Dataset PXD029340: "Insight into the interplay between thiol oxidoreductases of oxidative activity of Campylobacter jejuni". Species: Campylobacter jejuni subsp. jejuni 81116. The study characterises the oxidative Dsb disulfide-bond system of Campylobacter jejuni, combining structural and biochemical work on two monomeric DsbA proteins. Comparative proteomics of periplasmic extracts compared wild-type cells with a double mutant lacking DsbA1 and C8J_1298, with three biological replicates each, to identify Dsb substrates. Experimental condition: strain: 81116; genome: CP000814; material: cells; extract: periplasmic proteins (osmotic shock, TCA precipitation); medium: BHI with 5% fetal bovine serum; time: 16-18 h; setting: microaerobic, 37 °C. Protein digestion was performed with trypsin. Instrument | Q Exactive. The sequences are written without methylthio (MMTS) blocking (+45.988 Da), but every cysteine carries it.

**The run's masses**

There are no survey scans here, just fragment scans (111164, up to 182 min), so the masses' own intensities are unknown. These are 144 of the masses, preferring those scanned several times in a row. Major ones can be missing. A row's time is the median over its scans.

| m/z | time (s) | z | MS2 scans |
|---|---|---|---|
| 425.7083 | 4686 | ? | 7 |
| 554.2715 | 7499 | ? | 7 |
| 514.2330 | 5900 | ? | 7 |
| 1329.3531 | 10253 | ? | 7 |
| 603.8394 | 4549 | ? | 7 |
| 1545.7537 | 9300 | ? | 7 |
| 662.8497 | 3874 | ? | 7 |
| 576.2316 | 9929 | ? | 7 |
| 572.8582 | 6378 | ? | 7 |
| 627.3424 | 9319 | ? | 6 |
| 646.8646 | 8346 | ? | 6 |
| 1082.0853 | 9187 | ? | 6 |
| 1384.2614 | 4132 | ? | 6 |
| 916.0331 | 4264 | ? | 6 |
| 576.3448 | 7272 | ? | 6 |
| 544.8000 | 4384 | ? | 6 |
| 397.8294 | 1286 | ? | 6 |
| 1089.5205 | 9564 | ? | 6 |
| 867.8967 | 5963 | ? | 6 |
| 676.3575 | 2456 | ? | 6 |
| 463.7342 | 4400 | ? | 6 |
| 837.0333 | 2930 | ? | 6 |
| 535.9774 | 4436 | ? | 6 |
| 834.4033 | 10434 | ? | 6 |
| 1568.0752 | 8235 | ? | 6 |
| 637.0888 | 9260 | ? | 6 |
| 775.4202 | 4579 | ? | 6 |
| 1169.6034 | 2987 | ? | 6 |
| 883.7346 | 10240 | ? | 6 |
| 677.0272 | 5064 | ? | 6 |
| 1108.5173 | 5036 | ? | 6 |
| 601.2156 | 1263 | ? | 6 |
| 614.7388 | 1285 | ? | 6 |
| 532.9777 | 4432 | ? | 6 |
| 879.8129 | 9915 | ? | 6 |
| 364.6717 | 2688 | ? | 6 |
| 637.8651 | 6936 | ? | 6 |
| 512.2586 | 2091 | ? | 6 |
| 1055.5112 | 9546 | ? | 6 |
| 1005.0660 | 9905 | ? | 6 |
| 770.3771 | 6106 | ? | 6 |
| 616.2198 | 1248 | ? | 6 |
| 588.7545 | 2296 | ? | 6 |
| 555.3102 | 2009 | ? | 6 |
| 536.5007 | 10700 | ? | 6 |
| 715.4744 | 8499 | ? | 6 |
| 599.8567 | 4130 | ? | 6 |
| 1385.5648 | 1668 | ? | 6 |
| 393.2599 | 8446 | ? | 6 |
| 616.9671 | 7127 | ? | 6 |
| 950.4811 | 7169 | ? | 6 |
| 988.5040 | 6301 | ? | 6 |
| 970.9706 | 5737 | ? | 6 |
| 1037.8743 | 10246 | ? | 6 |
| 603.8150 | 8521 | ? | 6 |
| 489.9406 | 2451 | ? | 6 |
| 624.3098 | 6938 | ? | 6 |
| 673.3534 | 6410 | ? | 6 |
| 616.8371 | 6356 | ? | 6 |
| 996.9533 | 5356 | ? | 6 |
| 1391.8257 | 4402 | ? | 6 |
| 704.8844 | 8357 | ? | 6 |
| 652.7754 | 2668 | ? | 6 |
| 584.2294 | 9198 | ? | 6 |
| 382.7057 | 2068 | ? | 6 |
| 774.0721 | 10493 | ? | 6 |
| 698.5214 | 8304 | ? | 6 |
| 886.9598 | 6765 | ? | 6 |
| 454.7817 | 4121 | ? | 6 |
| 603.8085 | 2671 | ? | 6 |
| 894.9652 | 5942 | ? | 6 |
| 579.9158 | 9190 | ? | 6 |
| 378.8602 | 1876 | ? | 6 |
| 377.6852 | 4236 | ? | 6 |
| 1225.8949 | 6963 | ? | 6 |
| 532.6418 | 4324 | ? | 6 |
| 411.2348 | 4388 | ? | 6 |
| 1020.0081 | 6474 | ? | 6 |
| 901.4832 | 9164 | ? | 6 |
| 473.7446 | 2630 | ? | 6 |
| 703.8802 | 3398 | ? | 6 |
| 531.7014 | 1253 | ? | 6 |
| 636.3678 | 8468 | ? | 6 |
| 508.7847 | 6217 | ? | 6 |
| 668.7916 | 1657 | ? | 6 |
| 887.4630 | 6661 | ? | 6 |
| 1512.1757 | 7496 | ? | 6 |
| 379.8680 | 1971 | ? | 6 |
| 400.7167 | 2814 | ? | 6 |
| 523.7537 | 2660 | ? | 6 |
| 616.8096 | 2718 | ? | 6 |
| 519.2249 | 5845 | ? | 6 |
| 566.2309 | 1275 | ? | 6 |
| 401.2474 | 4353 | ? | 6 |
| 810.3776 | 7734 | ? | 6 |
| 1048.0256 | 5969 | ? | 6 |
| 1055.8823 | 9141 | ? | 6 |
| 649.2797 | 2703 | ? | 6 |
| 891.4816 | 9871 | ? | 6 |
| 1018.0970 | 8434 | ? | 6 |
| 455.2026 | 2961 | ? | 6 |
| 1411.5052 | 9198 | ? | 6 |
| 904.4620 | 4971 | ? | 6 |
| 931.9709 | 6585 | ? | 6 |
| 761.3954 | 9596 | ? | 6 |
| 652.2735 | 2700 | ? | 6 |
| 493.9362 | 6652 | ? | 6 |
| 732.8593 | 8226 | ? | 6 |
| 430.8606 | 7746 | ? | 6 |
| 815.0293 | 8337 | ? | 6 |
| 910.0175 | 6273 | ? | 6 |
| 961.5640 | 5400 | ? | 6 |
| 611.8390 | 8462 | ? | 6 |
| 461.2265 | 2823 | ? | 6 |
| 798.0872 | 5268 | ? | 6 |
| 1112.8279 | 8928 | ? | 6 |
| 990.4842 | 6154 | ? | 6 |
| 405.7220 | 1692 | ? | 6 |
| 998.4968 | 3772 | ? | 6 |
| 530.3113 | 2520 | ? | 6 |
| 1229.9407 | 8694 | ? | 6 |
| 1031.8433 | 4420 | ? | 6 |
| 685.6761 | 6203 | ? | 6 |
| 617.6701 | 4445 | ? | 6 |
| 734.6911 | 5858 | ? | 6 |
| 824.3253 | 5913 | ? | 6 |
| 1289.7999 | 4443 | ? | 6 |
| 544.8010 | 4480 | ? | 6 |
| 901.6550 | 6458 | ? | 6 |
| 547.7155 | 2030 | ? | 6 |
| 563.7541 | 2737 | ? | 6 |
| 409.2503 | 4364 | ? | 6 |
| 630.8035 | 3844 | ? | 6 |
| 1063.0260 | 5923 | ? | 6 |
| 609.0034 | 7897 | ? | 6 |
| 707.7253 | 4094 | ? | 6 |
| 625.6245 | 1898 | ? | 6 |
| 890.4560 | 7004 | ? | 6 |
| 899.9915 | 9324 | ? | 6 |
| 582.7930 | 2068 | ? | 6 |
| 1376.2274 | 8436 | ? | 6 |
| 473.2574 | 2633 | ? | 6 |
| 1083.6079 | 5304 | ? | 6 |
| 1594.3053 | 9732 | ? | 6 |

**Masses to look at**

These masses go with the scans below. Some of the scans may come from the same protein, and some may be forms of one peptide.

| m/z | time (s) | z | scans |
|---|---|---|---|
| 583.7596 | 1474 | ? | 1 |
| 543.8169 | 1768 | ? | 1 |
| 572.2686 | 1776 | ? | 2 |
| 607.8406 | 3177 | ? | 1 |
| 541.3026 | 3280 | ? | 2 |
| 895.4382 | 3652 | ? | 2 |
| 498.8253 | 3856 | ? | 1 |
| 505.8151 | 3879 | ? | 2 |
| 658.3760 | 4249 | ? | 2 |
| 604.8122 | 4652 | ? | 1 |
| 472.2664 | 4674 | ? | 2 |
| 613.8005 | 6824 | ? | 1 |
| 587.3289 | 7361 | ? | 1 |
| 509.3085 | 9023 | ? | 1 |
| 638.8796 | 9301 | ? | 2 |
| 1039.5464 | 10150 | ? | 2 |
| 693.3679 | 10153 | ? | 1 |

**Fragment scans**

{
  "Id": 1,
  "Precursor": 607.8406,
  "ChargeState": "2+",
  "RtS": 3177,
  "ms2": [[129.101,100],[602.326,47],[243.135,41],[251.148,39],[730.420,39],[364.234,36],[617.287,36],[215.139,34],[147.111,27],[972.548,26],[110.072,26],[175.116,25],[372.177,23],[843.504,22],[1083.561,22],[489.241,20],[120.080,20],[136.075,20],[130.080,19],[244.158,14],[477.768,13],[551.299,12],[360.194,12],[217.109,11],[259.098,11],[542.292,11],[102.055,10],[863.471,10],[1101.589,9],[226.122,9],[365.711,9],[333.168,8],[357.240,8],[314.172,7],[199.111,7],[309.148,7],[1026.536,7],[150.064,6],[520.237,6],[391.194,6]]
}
Potential peptides:
#1 IEELKLENAR (99%)
Protein: Nucleosidase (E7Q89_05535, A0A5T1E6J8)
Peak identities: y4+ = 489.241, y5+ +L = 602.326, y6+ +K = 730.420, y6++ = 365.711, y7+ +L = 843.504, y8+ +E = 972.548, y9+ +E = 1101.589, y9++ = 551.299, b2+ +IE = 243.135, b3+ +E = 372.177, y8-H2O++ = 477.768, y9-H2O++ = 542.292, a2+ = 215.139, immonium E = 102.055

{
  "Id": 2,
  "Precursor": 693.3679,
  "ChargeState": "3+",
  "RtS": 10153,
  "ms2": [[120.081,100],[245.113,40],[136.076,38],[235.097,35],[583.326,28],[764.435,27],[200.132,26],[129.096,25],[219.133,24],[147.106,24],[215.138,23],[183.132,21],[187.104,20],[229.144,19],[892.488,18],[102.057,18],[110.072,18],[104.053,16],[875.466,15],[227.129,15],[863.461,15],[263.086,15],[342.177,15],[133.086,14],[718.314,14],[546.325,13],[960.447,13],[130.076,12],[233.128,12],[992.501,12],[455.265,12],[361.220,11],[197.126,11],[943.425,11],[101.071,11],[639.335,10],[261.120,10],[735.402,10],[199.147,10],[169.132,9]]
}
Potential peptides:
#1 FVNENNLELLQAFANTLK (90%)
Protein: Glutamate--tRNA ligase 2 (gltX2, A8FMZ3)
Peak identities: y5+ = 546.325, y7+ +AF = 764.435, y8+ +Q = 892.488, b6+ = 718.314, b8+ +LE = 960.447, y4-H2O++ = 229.144, y8-NH3+ = 875.466, b8-NH3+ = 943.425, int NNL = 342.177, immonium Q = 101.071, immonium F = 120.081

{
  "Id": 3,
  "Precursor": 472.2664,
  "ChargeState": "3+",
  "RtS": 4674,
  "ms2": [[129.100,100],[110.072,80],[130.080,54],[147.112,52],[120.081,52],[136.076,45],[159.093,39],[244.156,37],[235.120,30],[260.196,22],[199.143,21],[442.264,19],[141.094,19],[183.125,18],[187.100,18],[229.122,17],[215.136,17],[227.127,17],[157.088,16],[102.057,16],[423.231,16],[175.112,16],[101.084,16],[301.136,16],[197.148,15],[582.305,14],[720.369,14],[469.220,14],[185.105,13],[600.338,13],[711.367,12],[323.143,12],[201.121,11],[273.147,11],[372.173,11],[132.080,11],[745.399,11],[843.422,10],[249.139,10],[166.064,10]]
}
Potential peptides:
#1 KLEWLNAHYIK (35%)
#2 other (65%)
Protein: Glutamate--tRNA ligase 2 (gltX2, A8FMZ3), if the peptide is right
Peak identities: y1+ +K = 147.112, y2+ +I = 260.196, y6+ = 745.399, immonium H = 110.072, immonium Y = 136.076, immonium W = 159.093

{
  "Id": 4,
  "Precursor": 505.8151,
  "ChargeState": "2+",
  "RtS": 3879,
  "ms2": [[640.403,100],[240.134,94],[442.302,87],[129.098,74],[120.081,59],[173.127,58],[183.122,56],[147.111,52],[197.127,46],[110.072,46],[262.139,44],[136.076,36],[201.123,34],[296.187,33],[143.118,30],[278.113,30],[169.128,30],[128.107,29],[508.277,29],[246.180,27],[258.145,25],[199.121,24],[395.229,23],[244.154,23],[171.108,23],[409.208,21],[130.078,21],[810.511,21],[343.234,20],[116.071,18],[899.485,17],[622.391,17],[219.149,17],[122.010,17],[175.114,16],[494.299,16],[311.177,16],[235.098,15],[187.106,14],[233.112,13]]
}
Potential peptides: unknown

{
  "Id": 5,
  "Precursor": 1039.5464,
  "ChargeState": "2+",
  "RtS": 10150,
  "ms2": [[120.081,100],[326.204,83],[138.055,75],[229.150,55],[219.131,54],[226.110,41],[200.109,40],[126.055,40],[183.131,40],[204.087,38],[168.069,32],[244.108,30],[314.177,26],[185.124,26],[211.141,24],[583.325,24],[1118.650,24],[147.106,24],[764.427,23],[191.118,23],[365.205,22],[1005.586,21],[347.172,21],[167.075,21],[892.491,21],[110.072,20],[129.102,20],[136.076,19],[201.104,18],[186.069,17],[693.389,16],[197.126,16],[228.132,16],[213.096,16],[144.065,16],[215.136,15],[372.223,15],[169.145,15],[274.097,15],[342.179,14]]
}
Potential peptides:
#1 FVNENNLELLQAFANTLK (90%)
Protein: Glutamate--tRNA ligase 2 (gltX2, A8FMZ3)
Peak identities: y6+ = 693.389, y7+ +A = 764.427, y8+ +Q = 892.491, y10+ +LL = 1118.650, y1-H2O+ = 129.102, immonium F = 120.081

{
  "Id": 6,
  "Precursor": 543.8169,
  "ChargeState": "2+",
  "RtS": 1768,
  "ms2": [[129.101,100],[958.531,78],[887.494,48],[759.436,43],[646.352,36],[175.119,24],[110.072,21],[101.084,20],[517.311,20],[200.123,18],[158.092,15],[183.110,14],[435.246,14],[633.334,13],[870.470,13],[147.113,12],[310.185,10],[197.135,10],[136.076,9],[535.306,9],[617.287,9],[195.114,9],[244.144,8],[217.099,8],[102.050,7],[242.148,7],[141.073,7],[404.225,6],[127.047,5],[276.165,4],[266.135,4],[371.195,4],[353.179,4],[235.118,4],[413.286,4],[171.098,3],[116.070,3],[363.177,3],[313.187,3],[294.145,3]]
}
Potential peptides:
#1 KAQIELQTR (90%)
#2 KAQLELQTR (5%)
Protein: Nucleosidase (E7Q89_05535, A0A5T1E6J8)
Peak identities under the best match: y1+ +R = 175.119, y2+ +T = 276.165, y3+ +Q = 404.225, y4+ +L = 517.311, y5+ +E = 646.352, y6+ +I = 759.436, y7+ +Q = 887.494, y8+ +A = 958.531, y1-NH3+ = 158.092, y7-NH3+ = 870.470, y7-H2O++ = 435.246, b3-H2O+ = 310.185, prec-NH3++ = 535.306, int QI = 242.148, int AQI = 313.187, int QIE-H2O = 353.179, int QIE = 371.195

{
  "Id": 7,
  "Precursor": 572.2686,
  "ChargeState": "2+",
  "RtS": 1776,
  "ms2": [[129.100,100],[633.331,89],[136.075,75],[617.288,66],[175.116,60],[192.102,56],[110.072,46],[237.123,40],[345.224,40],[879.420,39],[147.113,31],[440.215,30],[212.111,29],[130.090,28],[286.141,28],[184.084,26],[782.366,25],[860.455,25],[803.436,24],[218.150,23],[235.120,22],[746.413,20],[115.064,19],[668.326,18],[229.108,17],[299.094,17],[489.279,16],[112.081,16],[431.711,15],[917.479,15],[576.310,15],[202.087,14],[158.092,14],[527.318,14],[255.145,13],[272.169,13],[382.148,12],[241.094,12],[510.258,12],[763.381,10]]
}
Potential peptides:
#1 YTPNSAYEAK (99%)
Protein: 2-methylcitrate dehydratase (B5Y32_05250, A0AAN3U8Z3)
Peak identities: y1+ +K = 147.113, y2+ +A = 218.150, y4+ +YE = 510.258, y6+ +SA = 668.326, y7+ +N = 782.366, y8+ +P = 879.420, y8++ = 440.215, a2+ = 237.123, immonium Y = 136.075

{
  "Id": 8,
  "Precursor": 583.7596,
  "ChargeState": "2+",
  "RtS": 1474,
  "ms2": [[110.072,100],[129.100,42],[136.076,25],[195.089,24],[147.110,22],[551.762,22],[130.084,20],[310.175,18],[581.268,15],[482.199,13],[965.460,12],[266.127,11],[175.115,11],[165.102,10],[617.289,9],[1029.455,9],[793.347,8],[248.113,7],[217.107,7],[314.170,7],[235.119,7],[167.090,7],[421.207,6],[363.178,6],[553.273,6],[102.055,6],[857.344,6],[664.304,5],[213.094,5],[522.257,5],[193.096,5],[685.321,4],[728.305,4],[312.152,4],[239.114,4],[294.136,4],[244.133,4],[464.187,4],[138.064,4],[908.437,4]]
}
Potential peptides:
#1 HGATDVM[Oxidation]EYK (99%)
Protein: Glutamate--tRNA ligase 2 (gltX2, A8FMZ3)
Peak identities: y1+ +K = 147.110, y2+ +Y = 310.175, y5+ +VM[Oxidation]E = 685.321, y9+ = 1029.455, b2+ +HG = 195.089, b3+ +A = 266.127, b5+ +TD = 482.199, b6+ +V = 581.268, b7+ +M[Oxidation] = 728.305, b8+ +E = 857.344, y1-NH3+ = 130.084, y3-H2O+ = 421.207, y4-CH4SO+ = 522.257, y8-CH4SO+ = 908.437, y9-CH4SO+ = 965.460, b3-H2O+ = 248.113, b5-H2O+ = 464.187, b7-CH4SO+ = 664.304, b8-CH4SO+ = 793.347, a2+ = 167.090, a6+ = 553.273, prec-CH4SO++ = 551.762, immonium E = 102.055, immonium H = 110.072, immonium Y = 136.076

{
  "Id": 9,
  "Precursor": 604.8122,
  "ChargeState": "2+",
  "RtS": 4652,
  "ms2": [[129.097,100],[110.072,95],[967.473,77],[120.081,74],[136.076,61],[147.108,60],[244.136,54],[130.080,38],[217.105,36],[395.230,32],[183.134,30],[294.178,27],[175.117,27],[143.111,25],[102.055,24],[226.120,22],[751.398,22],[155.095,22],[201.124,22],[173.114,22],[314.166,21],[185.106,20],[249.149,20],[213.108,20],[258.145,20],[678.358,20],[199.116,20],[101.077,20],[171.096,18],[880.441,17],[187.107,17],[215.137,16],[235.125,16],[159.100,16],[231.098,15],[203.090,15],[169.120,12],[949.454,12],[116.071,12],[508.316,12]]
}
Potential peptides:
#1 AGISENELTFK (95%)
Protein: Glycine--tRNA ligase beta subunit (glyS, A0A5Y8XPS6)
Peak identities: y2+ +FK = 294.178, y3+ +T = 395.230, y4+ +L = 508.316, y6+ +NE = 751.398, y7+ +E = 880.441, y8+ +S = 967.473, y8-H2O+ = 949.454, int GIS = 258.145, immonium E = 102.055, immonium F = 120.081

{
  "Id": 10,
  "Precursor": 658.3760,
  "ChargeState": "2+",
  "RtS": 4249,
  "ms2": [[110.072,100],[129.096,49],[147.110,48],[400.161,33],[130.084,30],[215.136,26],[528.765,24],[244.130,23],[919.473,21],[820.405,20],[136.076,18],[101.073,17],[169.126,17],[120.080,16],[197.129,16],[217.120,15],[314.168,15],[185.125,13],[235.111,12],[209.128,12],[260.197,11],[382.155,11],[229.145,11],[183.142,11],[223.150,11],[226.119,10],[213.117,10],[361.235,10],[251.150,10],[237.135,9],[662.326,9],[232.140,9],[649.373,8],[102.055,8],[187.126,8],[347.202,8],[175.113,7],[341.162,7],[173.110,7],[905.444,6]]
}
Potential peptides:
#1 DEQLKILDTIK (45%)
#2 HHRPGQQITLK at M+1 (5%)
#3 ELQDKDLITLK (5%)
#4 other (45%)
Peak identities under the best match: y2+ +IK = 260.197, y1-NH3+ = 130.084, prec-H2O++ = 649.373, immonium E = 102.055

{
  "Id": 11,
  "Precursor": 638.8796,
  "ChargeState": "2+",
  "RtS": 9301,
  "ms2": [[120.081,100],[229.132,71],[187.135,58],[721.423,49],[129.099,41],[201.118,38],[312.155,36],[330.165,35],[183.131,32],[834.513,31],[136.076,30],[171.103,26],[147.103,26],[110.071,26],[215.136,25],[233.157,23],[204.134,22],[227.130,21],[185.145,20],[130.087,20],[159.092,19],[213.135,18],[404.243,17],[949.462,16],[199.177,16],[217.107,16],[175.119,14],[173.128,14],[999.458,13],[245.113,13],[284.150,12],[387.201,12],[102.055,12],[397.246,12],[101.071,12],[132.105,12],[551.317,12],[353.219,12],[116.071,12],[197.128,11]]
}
Potential peptides:
#1 LDTLIGLFSIGK (98%)
Protein: Glycine--tRNA ligase beta subunit (glyS, A0A5Y8XPS6)
Peak identities: y2+ +GK = 204.134, y4+ +SI = 404.243, y5+ +F = 551.317, y7+ +GL = 721.423, y8+ +I = 834.513, b3+ +LDT = 330.165, y1-NH3+ = 130.087, b3-H2O+ = 312.155, immonium F = 120.081

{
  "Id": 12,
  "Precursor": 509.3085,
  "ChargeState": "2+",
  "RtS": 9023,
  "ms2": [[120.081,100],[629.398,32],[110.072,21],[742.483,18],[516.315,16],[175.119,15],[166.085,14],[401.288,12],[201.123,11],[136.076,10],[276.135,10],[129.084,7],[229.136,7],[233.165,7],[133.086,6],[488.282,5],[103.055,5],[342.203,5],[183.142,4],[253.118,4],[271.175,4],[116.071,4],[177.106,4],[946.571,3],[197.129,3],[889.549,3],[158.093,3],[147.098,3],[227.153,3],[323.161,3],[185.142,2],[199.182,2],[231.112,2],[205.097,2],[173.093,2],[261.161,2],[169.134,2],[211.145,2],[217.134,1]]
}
Potential peptides:
#1 AGFLLDLLR (99%)
Protein: Glutamate--tRNA ligase 2 (gltX2, A8FMZ3)
Peak identities: y1+ +R = 175.119, y3+ +LL = 401.288, y4+ +D = 516.315, y5+ +L = 629.398, y6+ +L = 742.483, y7+ +F = 889.549, y8+ +G = 946.571, b3+ +AGF = 276.135, y1-NH3+ = 158.093, y2-NH3+ = 271.175, int GF = 205.097, int FL-CO = 233.165, int FL = 261.161, int LLD = 342.203, immonium F = 120.081

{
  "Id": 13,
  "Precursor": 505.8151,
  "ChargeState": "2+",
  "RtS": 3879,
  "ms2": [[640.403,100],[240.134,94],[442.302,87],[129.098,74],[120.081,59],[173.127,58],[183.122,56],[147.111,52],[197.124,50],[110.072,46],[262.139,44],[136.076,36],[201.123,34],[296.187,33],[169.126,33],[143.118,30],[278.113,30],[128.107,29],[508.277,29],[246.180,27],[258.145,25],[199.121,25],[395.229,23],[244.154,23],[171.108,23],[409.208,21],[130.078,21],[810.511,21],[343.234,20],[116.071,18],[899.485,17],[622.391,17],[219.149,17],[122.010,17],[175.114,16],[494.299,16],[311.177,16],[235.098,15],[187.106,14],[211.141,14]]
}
Potential peptides: none found

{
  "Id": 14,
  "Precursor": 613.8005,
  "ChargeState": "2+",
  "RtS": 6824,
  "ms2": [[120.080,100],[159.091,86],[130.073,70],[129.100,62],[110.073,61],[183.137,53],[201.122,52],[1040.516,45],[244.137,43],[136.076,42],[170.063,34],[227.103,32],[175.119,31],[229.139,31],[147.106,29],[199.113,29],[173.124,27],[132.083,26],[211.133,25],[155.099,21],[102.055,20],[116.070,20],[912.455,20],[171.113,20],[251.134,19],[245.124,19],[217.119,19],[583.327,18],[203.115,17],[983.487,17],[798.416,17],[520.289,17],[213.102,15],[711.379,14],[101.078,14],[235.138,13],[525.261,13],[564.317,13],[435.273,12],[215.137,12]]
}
Potential peptides:
#1 WGANSFEFIR (99%)
Protein: Glycine--tRNA ligase beta subunit (glyS, A0A5Y8XPS6)
Peak identities: y1+ +R = 175.119, y3+ +FI = 435.273, y4+ +E = 564.317, y5+ +F = 711.379, y6+ +S = 798.416, y7+ +N = 912.455, y8+ +A = 983.487, y9+ +G = 1040.516, immonium E = 102.055, immonium F = 120.080, immonium W = 159.091

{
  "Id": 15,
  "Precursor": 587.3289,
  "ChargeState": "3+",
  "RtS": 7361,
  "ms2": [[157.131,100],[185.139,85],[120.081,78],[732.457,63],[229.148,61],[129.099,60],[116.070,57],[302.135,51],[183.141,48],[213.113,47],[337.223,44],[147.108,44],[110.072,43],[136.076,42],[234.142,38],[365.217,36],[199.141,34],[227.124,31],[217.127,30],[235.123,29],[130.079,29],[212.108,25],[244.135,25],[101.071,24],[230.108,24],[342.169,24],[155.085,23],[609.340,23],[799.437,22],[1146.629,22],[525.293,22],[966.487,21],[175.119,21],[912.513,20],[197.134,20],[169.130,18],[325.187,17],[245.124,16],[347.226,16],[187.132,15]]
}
Potential peptides:
#1 ALITQSPHLSFAFLSK (90%)
Protein: UDP-3-O-acylglucosamine N-acyltransferase (lpxD, Q9PHU0)
Peak identities: y2+ +SK = 234.142, y3+ +L = 347.226, y7+ = 799.437, y8+ +L = 912.513, y9++ +H = 525.293, y10+ +P = 1146.629, a2+ = 157.131, immonium Q = 101.071, immonium H = 110.072, immonium F = 120.081

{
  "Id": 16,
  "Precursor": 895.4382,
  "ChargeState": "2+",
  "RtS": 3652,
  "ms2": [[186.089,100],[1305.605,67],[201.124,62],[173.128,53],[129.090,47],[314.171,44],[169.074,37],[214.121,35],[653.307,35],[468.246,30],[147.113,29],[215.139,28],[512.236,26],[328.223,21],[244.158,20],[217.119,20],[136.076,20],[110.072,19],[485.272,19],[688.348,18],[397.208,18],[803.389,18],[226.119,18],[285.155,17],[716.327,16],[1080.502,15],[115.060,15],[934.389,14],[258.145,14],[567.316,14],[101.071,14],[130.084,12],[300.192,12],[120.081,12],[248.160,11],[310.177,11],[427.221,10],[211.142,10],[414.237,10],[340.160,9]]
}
Potential peptides:
#1 SIVNAPQNYDENAVQK (90%)
Protein: Glutamate--tRNA ligase 2 (gltX2, A8FMZ3)
Peak identities: y1+ +K = 147.113, y7+ = 803.389, y9+ +NY = 1080.502, y11+ +PQ = 1305.605, y11++ = 653.307, b2+ +SI = 201.124, b3+ +V = 300.192, b4+ +N = 414.237, b5+ +A = 485.272, y1-NH3+ = 130.084, y2-NH3+ = 258.145, b4-NH3+ = 397.208, b5-NH3+ = 468.246, a2+ = 173.128, int NA = 186.089, int VN = 214.121, int PQ = 226.119, int VNA = 285.155, int PQN = 340.160, immonium Q = 101.071, immonium Y = 136.076

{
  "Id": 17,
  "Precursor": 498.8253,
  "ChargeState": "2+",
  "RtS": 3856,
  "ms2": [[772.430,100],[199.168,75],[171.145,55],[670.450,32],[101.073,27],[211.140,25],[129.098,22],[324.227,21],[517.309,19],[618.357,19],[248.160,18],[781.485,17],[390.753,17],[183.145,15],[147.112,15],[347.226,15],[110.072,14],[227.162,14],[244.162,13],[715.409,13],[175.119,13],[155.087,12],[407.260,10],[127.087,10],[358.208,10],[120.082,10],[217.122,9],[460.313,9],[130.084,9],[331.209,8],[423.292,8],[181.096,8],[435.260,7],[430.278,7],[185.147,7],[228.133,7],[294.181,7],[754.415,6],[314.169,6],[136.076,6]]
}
Potential peptides:
#1 VVQPLLVTK (99%)
Protein: Small ribosomal subunit protein uS9 (rpsI, A8FNE5)
Peak identities: y1+ +K = 147.112, y2+ +T = 248.160, y3+ +V = 347.226, y4+ +L = 460.313, y6+ +PL = 670.450, y1-NH3+ = 130.084, y7-NH3+ = 781.485, y7-H2O++ = 390.753

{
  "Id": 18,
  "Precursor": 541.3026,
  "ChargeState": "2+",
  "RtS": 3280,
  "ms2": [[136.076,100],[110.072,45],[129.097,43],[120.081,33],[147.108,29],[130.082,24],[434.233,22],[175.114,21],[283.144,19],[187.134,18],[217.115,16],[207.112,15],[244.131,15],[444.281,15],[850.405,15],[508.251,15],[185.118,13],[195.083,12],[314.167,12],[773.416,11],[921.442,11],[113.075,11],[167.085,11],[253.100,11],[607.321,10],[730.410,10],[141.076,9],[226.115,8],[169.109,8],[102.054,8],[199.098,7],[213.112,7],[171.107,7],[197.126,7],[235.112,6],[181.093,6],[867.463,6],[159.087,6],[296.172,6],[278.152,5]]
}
Potential peptides:
#1 TLHDIINGAK (60%)
#2 other (40%)
Protein: Glutamate--tRNA ligase 2 (gltX2, A8FMZ3), if the peptide is right
Peak identities: y7+ = 730.410, y8+ +H = 867.463, y8++ = 434.233, b2-H2O+ = 197.126, immonium H = 110.072

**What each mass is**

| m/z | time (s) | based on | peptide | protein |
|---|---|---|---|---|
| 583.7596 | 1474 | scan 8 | HGATDVM[Oxidation]EYK | gltX2 |
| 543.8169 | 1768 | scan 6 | KAQIELQTR | Nucleosidase (A0A5T1E6J8) |
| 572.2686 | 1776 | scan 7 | YTPNSAYEAK | 2-methylcitrate dehydratase (A0AAN3U8Z3) |
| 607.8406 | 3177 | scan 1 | IEELKLENAR | Nucleosidase (A0A5T1E6J8) |
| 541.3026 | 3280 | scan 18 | TLHDIINGAK (uncertain) | gltX2, if the peptide is right |
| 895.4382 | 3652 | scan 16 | SIVNAPQNYDENAVQK | gltX2 |
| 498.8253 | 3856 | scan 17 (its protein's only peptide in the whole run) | VVQPLLVTK | rpsI (rests on one peptide) |
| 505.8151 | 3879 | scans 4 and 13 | unknown | - |
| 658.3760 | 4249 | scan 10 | DEQLKILDTIK (only a guess) | - |
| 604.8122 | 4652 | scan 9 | AGISENELTFK | glyS |
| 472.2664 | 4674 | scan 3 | KLEWLNAHYIK (only a guess) | gltX2, if the peptide is right |
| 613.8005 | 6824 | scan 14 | WGANSFEFIR | glyS |
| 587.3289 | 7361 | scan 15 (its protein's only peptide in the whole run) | ALITQSPHLSFAFLSK | lpxD (rests on one peptide) |
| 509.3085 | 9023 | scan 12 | AGFLLDLLR | gltX2 |
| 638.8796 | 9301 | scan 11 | LDTLIGLFSIGK | glyS |
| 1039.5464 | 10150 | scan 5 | FVNENNLELLQAFANTLK | gltX2 |
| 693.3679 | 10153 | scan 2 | FVNENNLELLQAFANTLK | gltX2 |

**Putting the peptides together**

- Scans 1 and 6: 2 peptides of Nucleosidase (E7Q89_05535, A0A5T1E6J8). These scans cover residues 30-38 and 79-88 of its 172 residues.
- Scans 2, 5, 8, 12 and 16: 4 peptides of Glutamate--tRNA ligase 2 (gltX2, A8FMZ3). These scans cover residues 245-254, 339-347 and 362-395 of its 463 residues. Scans 3 and 18 may belong here too.
- Scans 9, 11 and 14: 3 peptides of Glycine--tRNA ligase beta subunit (glyS, A0A5Y8XPS6). These scans cover residues 94-104, 146-155 and 451-462 of its 664 residues.